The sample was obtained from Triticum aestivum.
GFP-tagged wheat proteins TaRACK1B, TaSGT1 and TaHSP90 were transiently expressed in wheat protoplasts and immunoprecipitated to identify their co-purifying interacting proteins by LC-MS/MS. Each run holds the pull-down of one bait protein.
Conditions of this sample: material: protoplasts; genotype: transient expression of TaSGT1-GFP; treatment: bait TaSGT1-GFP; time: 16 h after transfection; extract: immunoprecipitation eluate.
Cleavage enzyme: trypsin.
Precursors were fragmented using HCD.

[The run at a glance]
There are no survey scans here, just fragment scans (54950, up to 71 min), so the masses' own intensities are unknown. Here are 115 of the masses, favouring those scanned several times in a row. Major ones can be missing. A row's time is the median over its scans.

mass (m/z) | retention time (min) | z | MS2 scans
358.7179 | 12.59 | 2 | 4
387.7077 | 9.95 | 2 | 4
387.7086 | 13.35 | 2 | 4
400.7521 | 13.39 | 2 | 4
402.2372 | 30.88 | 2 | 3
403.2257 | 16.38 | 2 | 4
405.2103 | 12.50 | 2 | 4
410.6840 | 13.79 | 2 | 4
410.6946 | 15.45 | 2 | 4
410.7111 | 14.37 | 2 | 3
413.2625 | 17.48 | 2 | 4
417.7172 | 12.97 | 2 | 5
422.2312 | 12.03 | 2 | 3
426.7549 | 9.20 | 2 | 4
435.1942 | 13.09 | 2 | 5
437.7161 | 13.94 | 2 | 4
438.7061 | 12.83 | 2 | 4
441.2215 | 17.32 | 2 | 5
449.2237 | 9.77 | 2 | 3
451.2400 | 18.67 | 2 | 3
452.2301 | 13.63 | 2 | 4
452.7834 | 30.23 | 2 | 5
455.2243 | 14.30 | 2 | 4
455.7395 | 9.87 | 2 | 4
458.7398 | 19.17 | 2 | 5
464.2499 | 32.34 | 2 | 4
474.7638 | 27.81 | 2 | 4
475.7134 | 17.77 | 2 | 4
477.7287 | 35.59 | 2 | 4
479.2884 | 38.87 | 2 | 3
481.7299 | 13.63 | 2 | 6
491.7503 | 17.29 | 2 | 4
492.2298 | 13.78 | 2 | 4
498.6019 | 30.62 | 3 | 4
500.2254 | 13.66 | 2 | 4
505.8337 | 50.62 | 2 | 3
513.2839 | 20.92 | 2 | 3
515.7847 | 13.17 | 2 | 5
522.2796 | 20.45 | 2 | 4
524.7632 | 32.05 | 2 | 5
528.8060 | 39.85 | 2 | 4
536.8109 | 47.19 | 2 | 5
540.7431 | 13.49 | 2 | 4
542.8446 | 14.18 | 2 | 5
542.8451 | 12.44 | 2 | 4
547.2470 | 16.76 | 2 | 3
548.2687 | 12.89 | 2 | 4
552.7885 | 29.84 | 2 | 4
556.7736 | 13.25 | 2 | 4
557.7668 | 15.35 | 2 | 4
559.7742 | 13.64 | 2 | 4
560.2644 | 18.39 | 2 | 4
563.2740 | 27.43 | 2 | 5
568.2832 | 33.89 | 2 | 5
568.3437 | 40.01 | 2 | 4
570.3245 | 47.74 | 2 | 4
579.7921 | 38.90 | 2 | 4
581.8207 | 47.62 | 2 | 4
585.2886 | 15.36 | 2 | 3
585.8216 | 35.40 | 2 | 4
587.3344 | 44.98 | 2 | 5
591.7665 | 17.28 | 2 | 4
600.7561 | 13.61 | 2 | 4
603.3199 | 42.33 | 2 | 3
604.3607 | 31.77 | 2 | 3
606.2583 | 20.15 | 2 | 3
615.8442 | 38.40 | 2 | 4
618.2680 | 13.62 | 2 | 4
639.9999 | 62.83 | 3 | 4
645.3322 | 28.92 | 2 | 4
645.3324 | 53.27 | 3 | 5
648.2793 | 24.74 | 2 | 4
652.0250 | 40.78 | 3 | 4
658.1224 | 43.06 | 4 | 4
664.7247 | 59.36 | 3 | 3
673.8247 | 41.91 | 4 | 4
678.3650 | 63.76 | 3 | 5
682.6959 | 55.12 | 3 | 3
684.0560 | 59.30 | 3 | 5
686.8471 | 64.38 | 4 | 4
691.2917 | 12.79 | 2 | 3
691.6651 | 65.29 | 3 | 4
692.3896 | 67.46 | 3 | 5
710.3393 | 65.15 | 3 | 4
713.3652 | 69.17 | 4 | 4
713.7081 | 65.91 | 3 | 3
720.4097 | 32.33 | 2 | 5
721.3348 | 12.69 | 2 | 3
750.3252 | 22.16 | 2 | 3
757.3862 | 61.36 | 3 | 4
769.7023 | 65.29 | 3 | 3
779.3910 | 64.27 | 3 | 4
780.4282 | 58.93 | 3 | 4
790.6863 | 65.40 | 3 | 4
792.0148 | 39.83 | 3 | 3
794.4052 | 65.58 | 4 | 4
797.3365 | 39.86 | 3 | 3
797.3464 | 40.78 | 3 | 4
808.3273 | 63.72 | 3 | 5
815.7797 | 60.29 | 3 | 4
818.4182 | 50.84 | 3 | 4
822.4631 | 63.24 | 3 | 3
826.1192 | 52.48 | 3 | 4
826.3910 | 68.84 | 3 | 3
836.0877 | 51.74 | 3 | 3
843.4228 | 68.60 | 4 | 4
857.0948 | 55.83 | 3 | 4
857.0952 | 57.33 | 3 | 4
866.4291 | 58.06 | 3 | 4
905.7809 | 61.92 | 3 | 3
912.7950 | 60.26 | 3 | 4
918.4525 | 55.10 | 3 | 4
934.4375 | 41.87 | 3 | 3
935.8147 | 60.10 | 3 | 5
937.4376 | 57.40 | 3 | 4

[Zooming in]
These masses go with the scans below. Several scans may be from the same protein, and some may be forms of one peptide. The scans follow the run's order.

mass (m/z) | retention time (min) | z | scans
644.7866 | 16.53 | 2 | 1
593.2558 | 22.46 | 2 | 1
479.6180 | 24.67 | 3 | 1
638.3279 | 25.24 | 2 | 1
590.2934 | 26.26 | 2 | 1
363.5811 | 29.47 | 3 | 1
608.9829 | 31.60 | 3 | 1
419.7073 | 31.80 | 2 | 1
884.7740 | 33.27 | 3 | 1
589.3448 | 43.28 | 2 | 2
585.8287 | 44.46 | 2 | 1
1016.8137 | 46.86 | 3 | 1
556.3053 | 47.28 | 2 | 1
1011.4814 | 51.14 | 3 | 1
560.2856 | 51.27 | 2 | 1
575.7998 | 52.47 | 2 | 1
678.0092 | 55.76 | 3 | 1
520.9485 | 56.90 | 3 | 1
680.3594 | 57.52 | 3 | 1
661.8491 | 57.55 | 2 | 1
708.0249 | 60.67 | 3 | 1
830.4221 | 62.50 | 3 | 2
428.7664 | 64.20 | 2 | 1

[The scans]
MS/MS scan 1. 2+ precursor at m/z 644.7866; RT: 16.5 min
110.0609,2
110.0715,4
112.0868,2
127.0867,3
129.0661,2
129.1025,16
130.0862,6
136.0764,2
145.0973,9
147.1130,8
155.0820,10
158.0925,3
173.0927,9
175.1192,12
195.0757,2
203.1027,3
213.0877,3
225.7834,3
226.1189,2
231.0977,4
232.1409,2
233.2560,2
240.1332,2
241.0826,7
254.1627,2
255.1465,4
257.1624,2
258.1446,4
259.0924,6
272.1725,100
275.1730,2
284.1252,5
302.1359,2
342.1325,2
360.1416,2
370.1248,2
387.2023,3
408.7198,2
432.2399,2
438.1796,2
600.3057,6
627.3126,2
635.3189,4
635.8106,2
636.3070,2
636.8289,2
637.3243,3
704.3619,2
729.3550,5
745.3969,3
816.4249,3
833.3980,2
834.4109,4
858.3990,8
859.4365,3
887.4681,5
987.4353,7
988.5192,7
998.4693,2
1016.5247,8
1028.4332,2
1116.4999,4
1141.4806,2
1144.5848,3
Suggested sequence: ATEEEENVDPR [0.99]
Peak identities: y1 +R (175.1192), y2 +P (272.1725), y3 +D (387.2023), y5 +NV (600.3057), y6 +E (729.3550), y7 +E (858.3990), y8 +E (987.4353), b2 +AT (173.0927), b3 +E (302.1359), y1-NH3 (158.0925), y2-H2O (254.1627), y2-NH3 (255.1465), b2-H2O (155.0820), b3-H2O (284.1252), a2 (145.0973), TE-CO internal (203.1027), DP internal (213.0877), TE internal (231.0977), EE-H2O internal (241.0826), EE internal (259.0924), TEE-H2O internal (342.1325), TEE internal (360.1416), R-NH3 immonium (112.0868)

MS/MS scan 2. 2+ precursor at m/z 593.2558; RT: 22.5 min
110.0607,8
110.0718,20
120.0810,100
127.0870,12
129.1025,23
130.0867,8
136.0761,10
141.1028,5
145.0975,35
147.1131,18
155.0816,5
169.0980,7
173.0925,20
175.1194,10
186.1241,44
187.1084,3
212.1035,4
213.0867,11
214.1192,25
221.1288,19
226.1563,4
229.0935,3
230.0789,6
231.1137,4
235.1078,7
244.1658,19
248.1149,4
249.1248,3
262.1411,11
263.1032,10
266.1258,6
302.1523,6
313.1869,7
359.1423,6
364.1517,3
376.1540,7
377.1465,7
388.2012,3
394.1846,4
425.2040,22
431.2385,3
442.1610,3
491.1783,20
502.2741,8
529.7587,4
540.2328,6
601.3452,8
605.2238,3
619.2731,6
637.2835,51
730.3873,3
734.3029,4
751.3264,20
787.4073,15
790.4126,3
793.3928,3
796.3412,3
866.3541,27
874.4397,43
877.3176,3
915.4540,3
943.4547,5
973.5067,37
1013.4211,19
Suggested sequence: ATFDNPDYDK [0.99]
Peak identities: y1 +K (147.1131), y2 +D (262.1411), y3 +Y (425.2040), y4 +D (540.2328), y5 +P (637.2835), y6 +N (751.3264), y7 +D (866.3541), y8 +F (1013.4211), b2 +AT (173.0925), y1-H2O (129.1025), y1-NH3 (130.0867), y5-H2O (619.2731), y6-NH3 (734.3029), b2-H2O (155.0816), b3-H2O (302.1523), a2 (145.0975), NP internal (212.1035), PD internal (213.0867), TF-CO internal (221.1288), DN internal (230.0789), TF-H2O internal (231.1137), FD-CO internal (235.1078), TF internal (249.1248), FD internal (263.1032), TFD internal (364.1517), PDY internal (376.1540), FDN internal (377.1465), DNPD internal (442.1610), PDYD internal (491.1783), F immonium (120.0810), Y immonium (136.0761)
Probable co-eluting peptide: NVVSGEVAAAGGR, charge 2, m/z 593.81; its peaks: y1 (175.1194), b2 (214.1192), b3 (313.1869), y5 (431.2385), y6 (502.2741), y7 (601.3452), y8 (730.3873), y9 (787.4073), y10 (874.4397), y11 (973.5067)

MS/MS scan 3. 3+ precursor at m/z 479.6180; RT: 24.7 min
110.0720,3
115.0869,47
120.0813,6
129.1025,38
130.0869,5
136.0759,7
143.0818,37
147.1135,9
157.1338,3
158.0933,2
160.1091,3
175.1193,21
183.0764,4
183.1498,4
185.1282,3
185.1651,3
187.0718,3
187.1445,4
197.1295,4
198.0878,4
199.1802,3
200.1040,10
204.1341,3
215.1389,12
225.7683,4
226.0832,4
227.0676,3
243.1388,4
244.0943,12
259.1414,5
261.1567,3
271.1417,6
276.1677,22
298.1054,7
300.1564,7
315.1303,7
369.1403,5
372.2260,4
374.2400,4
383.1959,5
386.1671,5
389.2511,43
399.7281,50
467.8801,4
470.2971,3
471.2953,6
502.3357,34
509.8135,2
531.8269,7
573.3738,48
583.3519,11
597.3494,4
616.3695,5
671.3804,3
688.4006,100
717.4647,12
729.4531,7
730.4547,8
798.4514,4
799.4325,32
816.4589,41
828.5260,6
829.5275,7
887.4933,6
Suggested sequence: unassigned
Some peaks fit a peptide that may have been co-isolated: AAQDALLTR, charge 2, m/z 479.77; its peaks: b2 (143.0818), y1 (175.1193), b3 (271.1417), y2 (276.1677), b4 (386.1671), y3 (389.2511), y4 (502.3357), y5 (573.3738), y6 (688.4006), y7 (816.4589), y8 (887.4933)

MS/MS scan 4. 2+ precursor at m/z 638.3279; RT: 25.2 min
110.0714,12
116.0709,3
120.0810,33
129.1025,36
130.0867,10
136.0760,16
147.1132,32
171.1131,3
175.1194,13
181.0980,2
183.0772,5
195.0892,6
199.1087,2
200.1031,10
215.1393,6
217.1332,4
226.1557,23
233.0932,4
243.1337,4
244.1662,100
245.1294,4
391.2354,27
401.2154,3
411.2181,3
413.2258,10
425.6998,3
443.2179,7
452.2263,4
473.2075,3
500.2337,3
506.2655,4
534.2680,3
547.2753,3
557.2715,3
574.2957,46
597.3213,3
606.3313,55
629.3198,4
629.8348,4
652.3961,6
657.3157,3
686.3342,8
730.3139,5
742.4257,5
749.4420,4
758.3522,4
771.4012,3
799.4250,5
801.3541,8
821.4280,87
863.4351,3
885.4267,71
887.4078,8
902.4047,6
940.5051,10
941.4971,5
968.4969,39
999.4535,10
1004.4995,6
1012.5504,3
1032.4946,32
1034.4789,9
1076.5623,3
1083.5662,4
Suggested sequence: AQGRPM[+15.9949]IDFPK [0.99]
Peak identities: y1 +K (147.1132), y2 +P (244.1662), y3 +F (391.2354), y4 +D (506.2655), y7 +PM[+15.9949]I (863.4351), y9 +GR (1076.5623), b2 +AQ (200.1031), b4 +GR (413.2258), b6 +PM[+15.9949] (657.3157), b8 +ID (885.4267), b8++ (443.2179), b9 +F (1032.4946), y1-H2O (129.1025), y1-NH3 (130.0867), y2-H2O (226.1557), b2-NH3 (183.0772), b8-CH4SO (821.4280), b9-CH4SO (968.4969), a9 (1004.4995), prec-CH4SO++ (606.3313), prec-H2O++ (629.3198), FP-CO internal (217.1332), FP internal (245.1294), PM[+15.9949]ID internal (473.2075), F immonium (120.0810)

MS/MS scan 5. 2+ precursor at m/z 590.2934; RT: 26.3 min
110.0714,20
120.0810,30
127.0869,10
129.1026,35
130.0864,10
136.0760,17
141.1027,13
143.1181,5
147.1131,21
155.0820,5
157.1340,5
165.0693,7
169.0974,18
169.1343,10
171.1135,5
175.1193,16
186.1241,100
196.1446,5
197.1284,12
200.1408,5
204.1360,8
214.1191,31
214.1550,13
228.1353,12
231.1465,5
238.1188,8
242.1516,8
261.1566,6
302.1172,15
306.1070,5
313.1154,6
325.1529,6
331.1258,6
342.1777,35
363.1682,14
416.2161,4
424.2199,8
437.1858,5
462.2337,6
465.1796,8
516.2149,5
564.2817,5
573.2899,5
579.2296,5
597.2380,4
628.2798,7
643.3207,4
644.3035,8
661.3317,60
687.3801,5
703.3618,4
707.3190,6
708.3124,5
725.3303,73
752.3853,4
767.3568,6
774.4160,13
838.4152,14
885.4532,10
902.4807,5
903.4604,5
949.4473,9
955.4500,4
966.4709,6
Suggested sequence: NVQLPGM[+15.9949]YNK [0.90]; else NVQLP[+15.9949]GMYNK [0.10]
The fragments leave the site open.
Peak identities (top candidate): y1 +K (147.1131), y2 +N (261.1566), y3 +Y (424.2199), y5 +GM[+15.9949] (628.2798), y6 +P (725.3303), y6++ (363.1682), y7 +L (838.4152), y8 +Q (966.4709), b2 +NV (214.1191), b3 +Q (342.1777), y1-H2O (129.1026), y1-NH3 (130.0864), y5-CH4SO (564.2817), y6-CH4SO (661.3317), y7-CH4SO (774.4160), y8-CH4SO (902.4807), y8-NH3 (949.4473), b3-NH3 (325.1529), a2 (186.1241), PG-CO internal (127.0869), PG internal (155.0820), VQ-CO internal (200.1408), QL-CO internal (214.1550), VQ internal (228.1353), QL internal (242.1516), PGM[+15.9949] internal (302.1172), PGM[+15.9949]Y internal (465.1796), Y immonium (136.0760)

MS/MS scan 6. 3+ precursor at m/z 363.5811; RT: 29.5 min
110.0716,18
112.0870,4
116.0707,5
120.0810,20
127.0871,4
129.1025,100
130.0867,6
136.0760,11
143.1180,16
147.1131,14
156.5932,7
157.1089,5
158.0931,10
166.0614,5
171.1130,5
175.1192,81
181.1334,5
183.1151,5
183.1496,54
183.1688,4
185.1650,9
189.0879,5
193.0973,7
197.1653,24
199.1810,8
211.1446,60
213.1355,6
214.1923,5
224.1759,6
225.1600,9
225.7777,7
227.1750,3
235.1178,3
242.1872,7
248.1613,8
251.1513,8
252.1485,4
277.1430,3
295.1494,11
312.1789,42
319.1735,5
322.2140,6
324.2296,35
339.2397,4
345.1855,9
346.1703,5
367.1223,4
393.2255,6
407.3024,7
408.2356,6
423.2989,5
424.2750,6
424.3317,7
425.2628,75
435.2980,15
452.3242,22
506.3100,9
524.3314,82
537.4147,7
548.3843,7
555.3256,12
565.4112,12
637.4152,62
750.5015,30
Suggested sequence: KLPLIVLHR [0.99]
Peak identities: y1 +R (175.1192), y2 +H (312.1789), y2++ (156.5932), y3 +L (425.2628), y3++ (213.1355), y4 +V (524.3314), y5 +I (637.4152), y6 +L (750.5015), b2 +KL (242.1872), b3 +P (339.2397), b4 +L (452.3242), b5 +I (565.4112), y1-H2O (157.1089), y1-NH3 (158.0931), y2-NH3 (295.1494), y3-NH3 (408.2356), b2-H2O (224.1759), b2-NH3 (225.1600), b3-NH3 (322.2140), b4-NH3 (435.2980), b5-NH3 (548.3843), b6-NH3++ (324.2296), a2 (214.1923), a4 (424.3317), a5 (537.4147), LP-CO internal (183.1496), LI-CO internal (199.1810), LP internal (211.1446), LI internal (227.1750), LH internal (251.1513), PLIV internal (423.2989), H immonium (110.0716), R-NH3 immonium (112.0870)

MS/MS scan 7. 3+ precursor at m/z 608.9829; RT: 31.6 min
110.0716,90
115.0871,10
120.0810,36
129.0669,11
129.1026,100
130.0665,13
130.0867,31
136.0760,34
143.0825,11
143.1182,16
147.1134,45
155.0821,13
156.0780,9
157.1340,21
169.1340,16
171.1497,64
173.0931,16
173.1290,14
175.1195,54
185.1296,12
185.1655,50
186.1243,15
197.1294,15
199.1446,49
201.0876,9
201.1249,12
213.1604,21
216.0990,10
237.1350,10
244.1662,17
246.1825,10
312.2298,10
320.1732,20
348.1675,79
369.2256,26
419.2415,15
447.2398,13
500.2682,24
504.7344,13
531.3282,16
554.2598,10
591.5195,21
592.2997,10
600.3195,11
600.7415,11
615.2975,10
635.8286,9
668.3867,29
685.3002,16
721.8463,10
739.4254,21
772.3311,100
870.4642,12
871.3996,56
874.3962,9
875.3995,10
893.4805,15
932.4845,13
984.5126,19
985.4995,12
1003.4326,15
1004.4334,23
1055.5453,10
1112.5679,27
Suggested sequence: VVLAGDSAGANMAHATAIR [0.99]
Peak identities: y1 +R (175.1195), y5 (531.3282), y6 +H (668.3867), y7 +A (739.4254), y8 +M (870.4642), y9 +N (984.5126), y10 +A (1055.5453), y11 +G (1112.5679), y13++ +SA (635.8286), y15++ +GD (721.8463), b2 +VV (199.1446), b3 +L (312.2298), a2 (171.1497), SAG internal (216.0990), H immonium (110.0716)

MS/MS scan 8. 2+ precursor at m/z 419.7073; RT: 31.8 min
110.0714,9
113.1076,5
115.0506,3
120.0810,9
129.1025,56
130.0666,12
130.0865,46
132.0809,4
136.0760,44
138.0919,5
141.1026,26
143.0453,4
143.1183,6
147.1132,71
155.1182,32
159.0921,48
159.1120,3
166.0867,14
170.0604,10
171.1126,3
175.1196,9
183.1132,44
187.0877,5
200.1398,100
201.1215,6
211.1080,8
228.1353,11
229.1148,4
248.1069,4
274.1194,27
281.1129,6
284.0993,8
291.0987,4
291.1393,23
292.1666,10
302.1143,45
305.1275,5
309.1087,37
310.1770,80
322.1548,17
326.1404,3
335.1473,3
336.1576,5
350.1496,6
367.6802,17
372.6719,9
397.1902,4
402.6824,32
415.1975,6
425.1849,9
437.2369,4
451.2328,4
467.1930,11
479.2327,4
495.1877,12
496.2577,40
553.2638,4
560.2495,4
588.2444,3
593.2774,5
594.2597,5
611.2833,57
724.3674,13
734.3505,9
Suggested sequence: NIDAYSR [0.60]; else NLTTSM[+15.9949]R [0.10]
More than one sequence is compatible with the scan.
Peak identities (top candidate): y1 +R (175.1196), y4 +AYS (496.2577), y5 +D (611.2833), y6 +I (724.3674), b2 +NI (228.1353), y4-NH3 (479.2327), y5-H2O (593.2774), y5-NH3 (594.2597), b2-NH3 (211.1080), b3-NH3 (326.1404), a2 (200.1398), Y immonium (136.0760)

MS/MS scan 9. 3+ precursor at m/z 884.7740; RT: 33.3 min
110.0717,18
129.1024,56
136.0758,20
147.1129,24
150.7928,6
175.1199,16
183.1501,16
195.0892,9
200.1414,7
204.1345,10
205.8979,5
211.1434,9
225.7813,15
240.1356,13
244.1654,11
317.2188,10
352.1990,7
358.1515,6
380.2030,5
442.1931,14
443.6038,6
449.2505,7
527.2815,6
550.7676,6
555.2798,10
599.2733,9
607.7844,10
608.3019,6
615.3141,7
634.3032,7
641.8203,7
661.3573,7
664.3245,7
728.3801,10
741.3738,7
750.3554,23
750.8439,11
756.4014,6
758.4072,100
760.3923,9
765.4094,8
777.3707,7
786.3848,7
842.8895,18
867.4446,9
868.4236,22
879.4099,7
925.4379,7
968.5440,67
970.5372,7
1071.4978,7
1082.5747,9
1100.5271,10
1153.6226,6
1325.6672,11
Suggested sequence: KEDGGKIEQDNLGDANPLPSQELGK [0.99]
Peak identities: y1 +K (147.1129), y2 +G (204.1345), y3 +L (317.2188), y6 +SQE (661.3573), y7 +P (758.4072), y9 +PL (968.5440), y10 +N (1082.5747), y11 +A (1153.6226), y13 +GD (1325.6672), b6 (615.3141), b7 +I (728.3801), b10 +EQD (1100.5271), b10++ (550.7676), b11++ +N (607.7844), b12++ +L (664.3245), b14++ +GD (750.3554), b16++ +AN (842.8895), y1-H2O (129.1024), y7-NH3 (741.3738), b2-H2O (240.1356), b11-NH3++ (599.2733), b15-NH3++ (777.3707), PL-CO internal (183.1501), PL internal (211.1434), PSQE internal (442.1931), PSQEL internal (555.2798)

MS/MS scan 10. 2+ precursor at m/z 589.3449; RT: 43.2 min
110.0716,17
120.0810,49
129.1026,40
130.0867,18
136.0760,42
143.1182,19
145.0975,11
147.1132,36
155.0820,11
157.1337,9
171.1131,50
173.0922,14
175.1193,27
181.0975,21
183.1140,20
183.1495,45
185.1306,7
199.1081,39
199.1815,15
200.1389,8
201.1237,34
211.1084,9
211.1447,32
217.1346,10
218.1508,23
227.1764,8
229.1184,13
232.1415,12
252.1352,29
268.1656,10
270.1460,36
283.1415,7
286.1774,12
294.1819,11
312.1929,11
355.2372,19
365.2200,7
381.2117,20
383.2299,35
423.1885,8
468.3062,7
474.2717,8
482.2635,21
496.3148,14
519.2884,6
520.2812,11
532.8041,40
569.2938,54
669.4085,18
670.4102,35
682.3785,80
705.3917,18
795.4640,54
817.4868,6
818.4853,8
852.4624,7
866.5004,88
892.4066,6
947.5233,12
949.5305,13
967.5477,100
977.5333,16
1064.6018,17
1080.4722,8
Suggested sequence: LPTAILSTYAK [0.99]
Peak identities: y1 +K (147.1132), y2 +A (218.1508), y3 +Y (381.2117), y4 +T (482.2635), y5 +S (569.2938), y6 +L (682.3785), y7 +I (795.4640), y8 +A (866.5004), y9 +T (967.5477), y10 +P (1064.6018), y10++ (532.8041), b2 +LP (211.1447), b3 +T (312.1929), b4 +A (383.2299), b5 +I (496.3148), y1-H2O (129.1026), y1-NH3 (130.0867), y2-H2O (200.1389), y2-NH3 (201.1237), y9-H2O (949.5305), b3-H2O (294.1819), b4-H2O (365.2200), a2 (183.1495), a4 (355.2372), TA-CO internal (145.0975), TA-H2O internal (155.0820), AI-CO internal (157.1337), PT-CO internal (171.1131), TA internal (173.0922), PT-H2O internal (181.0975), AI internal (185.1306), PT internal (199.1081), IL-CO internal (199.1815), IL internal (227.1764), PTA-H2O internal (252.1352), TAI-H2O internal (268.1656), PTA internal (270.1460), TAI internal (286.1774), STYA internal (423.1885), Y immonium (136.0760)

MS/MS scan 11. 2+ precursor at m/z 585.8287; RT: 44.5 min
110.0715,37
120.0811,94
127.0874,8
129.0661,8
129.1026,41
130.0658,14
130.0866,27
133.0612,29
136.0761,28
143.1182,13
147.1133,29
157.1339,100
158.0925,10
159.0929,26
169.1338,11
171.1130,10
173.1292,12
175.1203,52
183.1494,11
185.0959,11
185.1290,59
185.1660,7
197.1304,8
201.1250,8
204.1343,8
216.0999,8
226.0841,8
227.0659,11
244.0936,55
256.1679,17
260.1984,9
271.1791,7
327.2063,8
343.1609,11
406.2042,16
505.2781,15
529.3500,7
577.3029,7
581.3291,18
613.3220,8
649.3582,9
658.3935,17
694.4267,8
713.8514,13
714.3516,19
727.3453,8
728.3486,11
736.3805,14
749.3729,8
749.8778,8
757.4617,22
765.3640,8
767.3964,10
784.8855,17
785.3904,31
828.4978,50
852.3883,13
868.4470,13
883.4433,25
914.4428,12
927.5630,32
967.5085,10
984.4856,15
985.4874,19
Suggested sequence: DQVAVEQILR [0.99]
Peak identities: y1 +R (175.1203), y4 +QIL (529.3500), y5 +E (658.3935), y6 +V (757.4617), y7 +A (828.4978), y8 +V (927.5630), b2 +DQ (244.0936), b3 +V (343.1609), b8 (883.4433), y1-NH3 (158.0925), y2-NH3 (271.1791), b2-H2O (226.0841), b2-NH3 (227.0659), a2 (216.0999)

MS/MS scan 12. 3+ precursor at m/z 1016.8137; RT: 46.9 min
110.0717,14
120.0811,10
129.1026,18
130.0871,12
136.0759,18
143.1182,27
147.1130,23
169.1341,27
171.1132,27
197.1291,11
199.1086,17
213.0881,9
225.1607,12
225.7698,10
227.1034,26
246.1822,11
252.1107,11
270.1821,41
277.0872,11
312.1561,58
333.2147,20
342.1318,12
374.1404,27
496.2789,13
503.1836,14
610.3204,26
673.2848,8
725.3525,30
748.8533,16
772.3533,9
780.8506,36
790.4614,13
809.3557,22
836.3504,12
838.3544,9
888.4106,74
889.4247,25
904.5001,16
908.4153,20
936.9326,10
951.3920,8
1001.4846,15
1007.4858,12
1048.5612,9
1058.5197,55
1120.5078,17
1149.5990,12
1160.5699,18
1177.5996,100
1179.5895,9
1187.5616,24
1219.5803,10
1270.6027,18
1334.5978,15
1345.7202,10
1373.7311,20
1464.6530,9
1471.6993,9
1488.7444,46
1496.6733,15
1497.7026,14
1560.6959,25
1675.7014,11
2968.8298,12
Suggested sequence: GLVVGLNHNSGEPVDPEM[+15.9949]EGIYDNYSVK [0.75]
Peak identities: y1 +K (147.1130), y2 +V (246.1822), y3 +S (333.2147), y4 +Y (496.2789), y5 +N (610.3204), y6 +D (725.3525), y7 +Y (888.4106), y8 +I (1001.4846), y9 +G (1058.5197), y10 +E (1187.5616), y11 +M[+15.9949] (1334.5978), y13 +PE (1560.6959), y13++ (780.8506), y14 +D (1675.7014), y14++ (838.3544), b2 +GL (171.1132), b3 +V (270.1821), b8 (790.4614), b9 +N (904.5001), b11 +SG (1048.5612), b12 +E (1177.5996), b14 +PV (1373.7311), b15 +D (1488.7444), y1-H2O (129.1026), y1-NH3 (130.0871), y11-CH4SO (1270.6027), y13-CH4SO++ (748.8533), b12-NH3 (1160.5699), a2 (143.1182), a12 (1149.5990), a14 (1345.7202), PV-CO internal (169.1341), PV internal (197.1291), EP-CO internal (199.1086), DP internal (213.0881), EP internal (227.1034), NH internal (252.1107), EM[+15.9949] internal (277.0872), PVD internal (312.1561), DPE internal (342.1318), PEM[+15.9949] internal (374.1404), PEM[+15.9949]E internal (503.1836), PEM[+15.9949]EGI internal (673.2848), H immonium (110.0717), Y immonium (136.0759)

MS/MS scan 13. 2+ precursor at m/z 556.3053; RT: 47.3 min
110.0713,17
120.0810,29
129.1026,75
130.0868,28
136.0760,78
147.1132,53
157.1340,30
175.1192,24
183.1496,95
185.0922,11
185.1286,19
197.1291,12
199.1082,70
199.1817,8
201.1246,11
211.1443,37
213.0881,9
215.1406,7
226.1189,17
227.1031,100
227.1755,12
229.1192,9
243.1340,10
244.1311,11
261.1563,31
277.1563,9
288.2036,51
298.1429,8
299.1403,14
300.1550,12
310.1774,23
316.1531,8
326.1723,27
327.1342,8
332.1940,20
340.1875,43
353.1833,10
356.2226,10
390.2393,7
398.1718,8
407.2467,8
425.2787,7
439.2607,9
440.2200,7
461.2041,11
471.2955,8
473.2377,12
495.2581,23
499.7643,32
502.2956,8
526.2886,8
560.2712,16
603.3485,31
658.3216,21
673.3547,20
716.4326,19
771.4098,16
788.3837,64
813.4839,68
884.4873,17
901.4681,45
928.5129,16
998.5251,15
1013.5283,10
Suggested sequence: LPIDLSYYK [0.99]
Peak identities: y1 +K (147.1132), y2 +Y (310.1774), y3 +Y (473.2377), y4 +S (560.2712), y5 +L (673.3547), y6 +D (788.3837), y7 +I (901.4681), y8 +P (998.5251), y8++ (499.7643), b2 +LP (211.1443), b4 +ID (439.2607), y1-H2O (129.1026), y1-NH3 (130.0868), a2 (183.1496), DLS-H2O internal (298.1429), DLS internal (316.1531), PID internal (326.1723), PIDLS internal (526.2886), Y immonium (136.0760)
Probable co-eluting peptide: LADPLTVDLR, charge 2, m/z 556.82; its peaks: y1 (175.1192), b2 (185.1286), y2 (288.2036), b3 (300.1550), y4 (502.2956), y5 (603.3485), y6 (716.4326), y7 (813.4839), y8 (928.5129)

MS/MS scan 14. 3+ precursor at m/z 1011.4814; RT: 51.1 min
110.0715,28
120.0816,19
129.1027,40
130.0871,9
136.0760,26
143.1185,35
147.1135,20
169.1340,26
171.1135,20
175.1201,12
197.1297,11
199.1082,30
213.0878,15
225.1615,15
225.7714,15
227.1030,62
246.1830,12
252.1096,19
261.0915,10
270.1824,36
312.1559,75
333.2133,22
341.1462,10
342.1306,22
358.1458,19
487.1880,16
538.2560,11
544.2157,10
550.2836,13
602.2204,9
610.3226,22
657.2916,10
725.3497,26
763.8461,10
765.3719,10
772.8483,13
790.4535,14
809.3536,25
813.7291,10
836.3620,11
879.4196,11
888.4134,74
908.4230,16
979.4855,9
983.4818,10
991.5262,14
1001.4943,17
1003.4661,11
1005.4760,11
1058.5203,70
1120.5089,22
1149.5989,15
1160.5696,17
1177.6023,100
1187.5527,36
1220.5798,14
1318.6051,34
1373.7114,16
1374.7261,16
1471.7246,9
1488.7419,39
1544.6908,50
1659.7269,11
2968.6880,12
Suggested sequence: GLVVGLNHNSGEPVDPEMEGIYDNYSVK [0.75]
Peak identities: y1 +K (147.1135), y2 +V (246.1830), y3 +S (333.2133), y5 +NY (610.3226), y6 +D (725.3497), y7 +Y (888.4134), y8 +I (1001.4943), y9 +G (1058.5203), y10 +E (1187.5527), y11 +M (1318.6051), y13 +PE (1544.6908), y13++ (772.8483), y14 +D (1659.7269), b2 +GL (171.1135), b3 +V (270.1824), b8 (790.4535), b10 +NS (991.5262), b12 +GE (1177.6023), b14 +PV (1373.7114), b15 +D (1488.7419), y1-H2O (129.1027), y1-NH3 (130.0871), y8-H2O (983.4818), y13-H2O++ (763.8461), b12-NH3 (1160.5696), b15-NH3 (1471.7246), a2 (143.1185), a12 (1149.5989), prec-H2O+++ (1005.4760), PV-CO internal (169.1340), PV internal (197.1297), EP-CO internal (199.1082), DP internal (213.0878), EP internal (227.1030), NH internal (252.1096), EM internal (261.0915), PVD internal (312.1559), DPE internal (342.1306), PEM internal (358.1458), PEME internal (487.1880), PVDPE internal (538.2560), PEMEGI internal (657.2916), H immonium (110.0715), Y immonium (136.0760), b14 isotope (1374.7261)

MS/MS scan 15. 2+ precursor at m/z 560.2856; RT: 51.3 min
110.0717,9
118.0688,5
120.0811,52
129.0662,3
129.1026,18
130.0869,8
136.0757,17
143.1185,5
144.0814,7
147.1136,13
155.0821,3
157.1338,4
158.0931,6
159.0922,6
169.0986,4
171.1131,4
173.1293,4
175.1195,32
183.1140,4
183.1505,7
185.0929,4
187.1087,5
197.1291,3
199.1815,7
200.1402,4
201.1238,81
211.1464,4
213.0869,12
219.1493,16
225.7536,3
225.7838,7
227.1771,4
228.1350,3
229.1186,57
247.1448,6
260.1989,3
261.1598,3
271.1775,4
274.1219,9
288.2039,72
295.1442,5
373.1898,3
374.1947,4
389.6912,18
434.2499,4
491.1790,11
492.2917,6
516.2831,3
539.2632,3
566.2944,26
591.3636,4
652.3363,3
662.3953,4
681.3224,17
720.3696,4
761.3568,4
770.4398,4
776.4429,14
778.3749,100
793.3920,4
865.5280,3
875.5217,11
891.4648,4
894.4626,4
Suggested sequence: DLIPDYDLR [0.95]
Peak identities: y1 +R (175.1195), y2 +L (288.2039), y4 +YD (566.2944), y5 +D (681.3224), y6 +P (778.3749), y6++ (389.6912), y7 +I (891.4648), b2 +DL (229.1186), y1-NH3 (158.0931), y2-NH3 (271.1775), a2 (201.1238), IP-CO internal (183.1505), PD-CO internal (185.0929), LI-CO internal (199.1815), IP internal (211.1464), PD internal (213.0869), LI internal (227.1771), PDYD internal (491.1790), Y immonium (136.0757)

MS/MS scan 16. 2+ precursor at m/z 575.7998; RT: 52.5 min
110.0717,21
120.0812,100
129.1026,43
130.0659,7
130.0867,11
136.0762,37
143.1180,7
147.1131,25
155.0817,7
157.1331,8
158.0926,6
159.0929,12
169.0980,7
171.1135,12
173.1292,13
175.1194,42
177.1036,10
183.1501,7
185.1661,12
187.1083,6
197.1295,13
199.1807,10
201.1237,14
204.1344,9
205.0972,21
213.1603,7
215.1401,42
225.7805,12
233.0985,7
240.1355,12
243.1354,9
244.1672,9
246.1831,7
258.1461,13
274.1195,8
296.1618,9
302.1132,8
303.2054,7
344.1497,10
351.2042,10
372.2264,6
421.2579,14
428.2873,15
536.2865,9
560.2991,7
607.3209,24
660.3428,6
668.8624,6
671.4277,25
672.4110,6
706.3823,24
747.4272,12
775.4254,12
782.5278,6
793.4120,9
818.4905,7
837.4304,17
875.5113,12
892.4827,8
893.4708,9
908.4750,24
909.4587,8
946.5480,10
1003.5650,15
Suggested sequence: ELAMVADFVR [0.99]
Peak identities: y1 +R (175.1194), y3 +FV (421.2579), y4 +D (536.2865), y5 +A (607.3209), y6 +V (706.3823), y7 +M (837.4304), y8 +A (908.4750), b2 +EL (243.1354), y1-NH3 (158.0926), b3-H2O (296.1618), a2 (215.1401), F immonium (120.0812)
Probable co-eluting peptide: SGIVDDLFVGK, charge 2, m/z 575.31; its peaks: y1 (147.1131), y2 (204.1344), b3 (258.1461), y3 (303.2054), y7 (793.4120), y8 (892.4827)

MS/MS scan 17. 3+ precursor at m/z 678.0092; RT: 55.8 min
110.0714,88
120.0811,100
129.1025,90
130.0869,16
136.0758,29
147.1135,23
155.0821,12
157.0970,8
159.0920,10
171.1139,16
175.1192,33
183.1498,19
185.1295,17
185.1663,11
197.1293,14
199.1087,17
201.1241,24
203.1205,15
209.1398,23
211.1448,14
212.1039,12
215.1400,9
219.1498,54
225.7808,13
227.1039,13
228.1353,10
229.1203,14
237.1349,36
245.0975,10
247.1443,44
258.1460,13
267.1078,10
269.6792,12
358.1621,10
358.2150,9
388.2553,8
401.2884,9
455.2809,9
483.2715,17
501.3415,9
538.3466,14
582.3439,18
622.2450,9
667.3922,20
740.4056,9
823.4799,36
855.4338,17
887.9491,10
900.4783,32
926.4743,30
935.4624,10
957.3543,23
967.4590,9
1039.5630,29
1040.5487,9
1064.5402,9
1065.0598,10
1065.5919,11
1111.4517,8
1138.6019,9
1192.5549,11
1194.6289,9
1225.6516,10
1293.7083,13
Suggested sequence: VFMVDNTSVIADEVLSHR [0.90]
Peak identities: y1 +R (175.1192), y6 (740.4056), y7 +D (855.4338), y8 +A (926.4743), y9 +I (1039.5630), y11 +SV (1225.6516), b2 +VF (247.1443), a2 (219.1498), H immonium (110.0714), F immonium (120.0811)
Probable co-eluting peptide: VFVHVPSEIAAHEVEEIGVEHLLR, charge 4, m/z 678.11; its peaks: y3 (401.2884), b4 (483.2715), y4 (538.3466), b5 (582.3439), y5 (667.3922), y7 (823.4799)

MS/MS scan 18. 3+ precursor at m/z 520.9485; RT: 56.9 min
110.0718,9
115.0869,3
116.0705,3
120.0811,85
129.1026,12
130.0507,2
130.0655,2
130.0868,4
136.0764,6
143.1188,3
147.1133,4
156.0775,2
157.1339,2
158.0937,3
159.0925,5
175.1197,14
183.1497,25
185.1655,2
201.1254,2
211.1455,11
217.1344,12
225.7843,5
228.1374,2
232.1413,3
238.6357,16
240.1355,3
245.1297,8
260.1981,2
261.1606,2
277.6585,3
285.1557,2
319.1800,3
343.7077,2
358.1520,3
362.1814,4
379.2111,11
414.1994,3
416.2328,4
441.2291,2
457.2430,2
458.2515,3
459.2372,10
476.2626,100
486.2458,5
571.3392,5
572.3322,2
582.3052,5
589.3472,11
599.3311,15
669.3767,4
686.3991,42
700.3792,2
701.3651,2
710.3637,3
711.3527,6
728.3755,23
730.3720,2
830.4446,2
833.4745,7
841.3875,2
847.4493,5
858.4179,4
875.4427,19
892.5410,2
Suggested sequence: KWGNIEFPLPFGR [0.65]; else KWGNLEFPLPFGR [0.35]
The sequence fits with Ile and with Leu.
Peak identities (top candidate): y1 +R (175.1197), y2 +G (232.1413), y3 +F (379.2111), y4 +P (476.2626), y4++ (238.6357), y5 +L (589.3472), y6 +P (686.3991), y6++ (343.7077), y7 +F (833.4745), b2++ +KW (158.0937), b4 +GN (486.2458), b5 +I (599.3311), b6 +E (728.3755), b7 +F (875.4427), y3-NH3 (362.1814), y4-H2O (458.2515), y4-NH3 (459.2372), y6-NH3 (669.3767), b5-NH3 (582.3052), b6-H2O (710.3637), b6-NH3 (711.3527), b7-NH3 (858.4179), a5 (571.3392), a6 (700.3792), a7 (847.4493), PL-CO internal (183.1497), PL internal (211.1455), FP-CO internal (217.1344), FP internal (245.1297), GNI internal (285.1557), WGN internal (358.1520), GNIE internal (414.1994), F immonium (120.0811), W immonium (159.0925)

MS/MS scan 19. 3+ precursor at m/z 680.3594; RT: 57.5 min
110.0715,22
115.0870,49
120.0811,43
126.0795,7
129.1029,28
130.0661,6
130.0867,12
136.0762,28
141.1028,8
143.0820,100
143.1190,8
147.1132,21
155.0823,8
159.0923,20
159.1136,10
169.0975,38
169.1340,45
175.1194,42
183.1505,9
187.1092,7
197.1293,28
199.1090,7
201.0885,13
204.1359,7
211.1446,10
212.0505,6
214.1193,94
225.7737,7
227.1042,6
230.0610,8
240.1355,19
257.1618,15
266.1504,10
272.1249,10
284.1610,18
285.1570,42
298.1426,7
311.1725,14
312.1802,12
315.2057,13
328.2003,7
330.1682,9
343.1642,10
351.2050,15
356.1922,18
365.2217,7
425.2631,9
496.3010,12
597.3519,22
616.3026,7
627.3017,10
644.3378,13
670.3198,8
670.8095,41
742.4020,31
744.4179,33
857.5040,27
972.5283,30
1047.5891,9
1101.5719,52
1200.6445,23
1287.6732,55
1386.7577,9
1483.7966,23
Suggested sequence: AAAAAAEPVSVEDLFTALHR [0.99]
Peak identities: y1 +R (175.1194), y2 +H (312.1802), y3 +L (425.2631), y4 +A (496.3010), y5 +T (597.3519), y6 +F (744.4179), y7 +L (857.5040), y8 +D (972.5283), y9 +E (1101.5719), y10 +V (1200.6445), y11 +S (1287.6732), y11++ (644.3378), y13 +PV (1483.7966), y13++ (742.4020), b2 +AA (143.0820), b3 +A (214.1193), b4 +A (285.1570), b5 +A (356.1922), a2 (115.0870), a4 (257.1618), a5 (328.2003), VS-CO internal (159.1136), VS-H2O internal (169.0975), PV-CO internal (169.1340), VS internal (187.1092), PV internal (197.1293), EP-CO internal (199.1090), AE internal (201.0885), EP internal (227.1042), PVS-H2O internal (266.1504), AAE internal (272.1249), PVS internal (284.1610), AEP internal (298.1426), AAAE internal (343.1642), PVSVED internal (627.3017), H immonium (110.0715), F immonium (120.0811)

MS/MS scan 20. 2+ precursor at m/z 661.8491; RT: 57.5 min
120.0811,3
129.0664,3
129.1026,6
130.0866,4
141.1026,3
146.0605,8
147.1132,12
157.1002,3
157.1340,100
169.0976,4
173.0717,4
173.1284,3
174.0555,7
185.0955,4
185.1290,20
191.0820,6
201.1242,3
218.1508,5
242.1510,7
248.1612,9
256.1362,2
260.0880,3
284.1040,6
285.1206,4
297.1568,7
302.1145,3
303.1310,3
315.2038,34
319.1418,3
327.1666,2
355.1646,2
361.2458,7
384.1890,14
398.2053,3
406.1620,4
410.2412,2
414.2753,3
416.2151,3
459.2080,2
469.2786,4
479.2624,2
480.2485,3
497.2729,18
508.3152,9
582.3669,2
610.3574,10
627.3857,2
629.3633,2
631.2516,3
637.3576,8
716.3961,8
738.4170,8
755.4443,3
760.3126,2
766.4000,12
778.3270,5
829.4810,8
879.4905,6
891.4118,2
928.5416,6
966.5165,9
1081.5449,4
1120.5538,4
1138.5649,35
Suggested sequence: AIGDSLEEFLTK [0.99]
Peak identities: y1 +K (147.1132), y2 +T (248.1612), y3 +L (361.2458), y4 +F (508.3152), y5 +E (637.3576), y6 +E (766.4000), y7 +L (879.4905), y8 +S (966.5165), y9 +D (1081.5449), y10 +G (1138.5649), b2 +AI (185.1290), b3 +G (242.1510), y1-H2O (129.1026), y1-NH3 (130.0866), y10-H2O (1120.5538), a2 (157.1340), SL-CO internal (173.1284), SL internal (201.1242), GDS internal (260.0880), EEF internal (406.1620), SLEE internal (459.2080), F immonium (120.0811)

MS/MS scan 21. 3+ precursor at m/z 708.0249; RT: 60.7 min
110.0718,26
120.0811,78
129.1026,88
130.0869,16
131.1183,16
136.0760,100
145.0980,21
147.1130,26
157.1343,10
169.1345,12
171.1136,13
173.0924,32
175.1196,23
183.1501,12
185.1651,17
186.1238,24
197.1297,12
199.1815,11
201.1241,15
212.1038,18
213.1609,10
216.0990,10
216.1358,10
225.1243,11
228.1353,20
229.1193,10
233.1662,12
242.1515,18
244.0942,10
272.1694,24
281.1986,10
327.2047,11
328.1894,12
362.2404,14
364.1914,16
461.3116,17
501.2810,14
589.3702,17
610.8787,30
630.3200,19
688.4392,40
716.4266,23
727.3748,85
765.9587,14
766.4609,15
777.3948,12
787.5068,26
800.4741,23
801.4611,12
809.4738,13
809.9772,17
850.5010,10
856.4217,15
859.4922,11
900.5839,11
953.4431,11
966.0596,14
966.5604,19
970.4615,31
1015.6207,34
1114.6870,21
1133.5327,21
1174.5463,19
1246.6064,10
Suggested sequence: TAVMGLGFVLYNEPEQTPR [0.99]
Peak identities: y1 +R (175.1196), y2 +P (272.1694), y4 +QT (501.2810), y6 +PE (727.3748), y6++ (364.1914), y7 +E (856.4217), y8 +N (970.4615), y9 +Y (1133.5327), y10 +L (1246.6064), b2 +TA (173.0924), b7 (630.3200), b8 +F (777.3948), y8-NH3 (953.4431), a2 (145.0980), GLG internal (228.1353), F immonium (120.0811), Y immonium (136.0760)

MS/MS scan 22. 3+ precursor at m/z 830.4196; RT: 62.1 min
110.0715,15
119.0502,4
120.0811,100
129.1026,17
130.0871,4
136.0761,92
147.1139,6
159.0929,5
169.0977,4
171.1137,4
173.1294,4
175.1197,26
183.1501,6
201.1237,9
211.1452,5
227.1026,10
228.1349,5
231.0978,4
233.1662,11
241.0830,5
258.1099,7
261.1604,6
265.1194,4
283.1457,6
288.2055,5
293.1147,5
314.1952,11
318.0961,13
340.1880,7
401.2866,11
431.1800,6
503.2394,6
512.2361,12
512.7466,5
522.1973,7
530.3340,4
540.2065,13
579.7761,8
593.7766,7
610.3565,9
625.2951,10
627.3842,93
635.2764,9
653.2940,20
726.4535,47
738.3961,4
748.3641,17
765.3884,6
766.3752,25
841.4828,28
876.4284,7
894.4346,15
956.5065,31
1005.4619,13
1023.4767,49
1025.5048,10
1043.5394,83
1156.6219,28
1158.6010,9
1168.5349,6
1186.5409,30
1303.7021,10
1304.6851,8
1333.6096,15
Suggested sequence: EESGHIIQEYFLSDDVPELIR [0.90]
Peak identities: y1 +R (175.1197), y2 +I (288.2055), y3 +L (401.2866), y4 +E (530.3340), y5 +P (627.3842), y5++ (314.1952), y6 +V (726.4535), y7 +D (841.4828), y8 +D (956.5065), y9 +S (1043.5394), y10 +L (1156.6219), y11 +F (1303.7021), b5 (540.2065), b6 +I (653.2940), b7 +I (766.3752), b8 +Q (894.4346), b9 +E (1023.4767), b10 +Y (1186.5409), b10++ (593.7766), b11 +F (1333.6096), y5-NH3 (610.3565), b2-H2O (241.0830), b5-H2O (522.1973), b6-H2O (635.2764), b7-H2O (748.3641), b8-H2O (876.4284), b9-H2O (1005.4619), b9-H2O++ (503.2394), b10-H2O (1168.5349), a2 (231.0978), a6 (625.2951), LS-CO internal (173.1294), LS internal (201.1237), PE internal (227.1026), FL-CO internal (233.1662), QE internal (258.1099), FL internal (261.1604), EY-CO internal (265.1194), EY internal (293.1147), SDD internal (318.0961), PEL internal (340.1880), LSDD internal (431.1800), H immonium (110.0715), F immonium (120.0811), Y immonium (136.0761)

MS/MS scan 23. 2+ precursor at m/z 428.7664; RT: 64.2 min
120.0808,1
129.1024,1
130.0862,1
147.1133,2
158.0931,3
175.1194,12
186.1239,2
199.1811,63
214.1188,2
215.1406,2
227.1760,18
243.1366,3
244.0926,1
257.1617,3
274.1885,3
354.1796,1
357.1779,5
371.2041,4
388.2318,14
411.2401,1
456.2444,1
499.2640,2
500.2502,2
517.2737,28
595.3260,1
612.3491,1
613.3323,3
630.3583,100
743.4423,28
Suggested sequence: no peptide assigned

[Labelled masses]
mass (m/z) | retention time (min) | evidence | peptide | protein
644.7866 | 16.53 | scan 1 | ATEEEENVDPR | 26S proteasome non-ATPase regulatory subunit 1 homolog (A0A7H4LM40)
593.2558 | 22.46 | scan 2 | ATFDNPDYDK | Sedoheptulose-1,7-bisphosphatase, chloroplastic (P46285)
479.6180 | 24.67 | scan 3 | unknown | -
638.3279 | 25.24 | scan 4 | AQGRPM[+15.9949]IDFPK | -
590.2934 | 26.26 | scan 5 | NVQLPGM[+15.9949]YNK (site uncertain) | -
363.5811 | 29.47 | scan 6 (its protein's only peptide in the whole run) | KLPLIVLHR | ribonuclease P (A0A3B6B8C5) (rests on one peptide)
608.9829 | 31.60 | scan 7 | VVLAGDSAGANMAHATAIR | Alpha/beta hydrolase fold-3 domain-containing protein (A0A3B6MSV9)
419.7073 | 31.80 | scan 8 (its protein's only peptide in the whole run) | NIDAYSR (uncertain) | RING-type domain-containing protein (A0A3B6LVP8), if the peptide is right (rests on one peptide)
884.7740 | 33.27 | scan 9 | KEDGGKIEQDNLGDANPLPSQELGK | MI domain-containing protein (A0A3B6AZK5)
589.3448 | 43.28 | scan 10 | LPTAILSTYAK | 26S proteasome non-ATPase regulatory subunit 1 homolog (A0A7H4LM40)
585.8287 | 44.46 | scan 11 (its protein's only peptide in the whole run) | DQVAVEQILR | MSP domain-containing protein (A0A3B6TSQ9) (rests on one peptide)
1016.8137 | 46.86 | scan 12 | GLVVGLNHNSGEPVDPEM[+15.9949]EGIYDNYSVK (uncertain) | -
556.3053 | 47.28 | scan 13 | LPIDLSYYK | Signal recognition particle subunit SRP72 (A0A3B6H2V7)
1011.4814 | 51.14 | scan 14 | GLVVGLNHNSGEPVDPEMEGIYDNYSVK (uncertain) | -
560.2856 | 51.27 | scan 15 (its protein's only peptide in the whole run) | DLIPDYDLR | 2-carboxy-D-arabinitol-1-phosphatase (W5EP13) (rests on one peptide)
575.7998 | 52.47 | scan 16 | ELAMVADFVR | Alpha/beta hydrolase fold-3 domain-containing protein (A0A3B6MSV9)
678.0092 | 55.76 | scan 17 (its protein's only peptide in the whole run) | VFMVDNTSVIADEVLSHR | DNA-directed RNA polymerases I and III subunit RPAC1 (A0A9R1DPN6) (rests on one peptide)
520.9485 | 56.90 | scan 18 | KWGNIEFPLPFGR (I or L uncertain) | -
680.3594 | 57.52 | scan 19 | AAAAAAEPVSVEDLFTALHR | Signal recognition particle subunit SRP72 (A0A3B6H2V7)
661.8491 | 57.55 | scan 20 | AIGDSLEEFLTK | Sedoheptulose-1,7-bisphosphatase, chloroplastic (P46285)
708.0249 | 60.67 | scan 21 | TAVMGLGFVLYNEPEQTPR | 26S proteasome non-ATPase regulatory subunit 1 homolog (A0A7H4LM40)
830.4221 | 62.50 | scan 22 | EESGHIIQEYFLSDDVPELIR | MI domain-containing protein (A0A3B6AZK5)
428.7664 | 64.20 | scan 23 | unknown | -

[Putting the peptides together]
- Scans 1, 10 and 21: 3 peptides of 26S proteasome non-ATPase regulatory subunit 1 homolog (CAMPLR22A2D_LOCUS4300, A0A7H4LM40). These scans cover residues 123-133, 634-652 and 845-855 of its 1050 residues.
- Scans 2 and 20: 2 peptides of Sedoheptulose-1,7-bisphosphatase, chloroplastic (P46285). These scans cover residues 74-85 and 267-276 of its 393 residues.
- Scans 7 and 16: 2 peptides of Alpha/beta hydrolase fold-3 domain-containing protein (LOC123121755, A0A3B6MSV9). These scans cover residues 212-230 and 363-372 of its 374 residues.
- Scans 9 and 22: 2 peptides of MI domain-containing protein (LOC123189560, A0A3B6AZK5). These scans cover residues 46-70 and 386-406 of its 664 residues.
- Scans 13 and 19: 2 peptides of Signal recognition particle subunit SRP72 (LOC123080097, A0A3B6H2V7). These scans cover residues 8-27 and 81-89 of its 663 residues.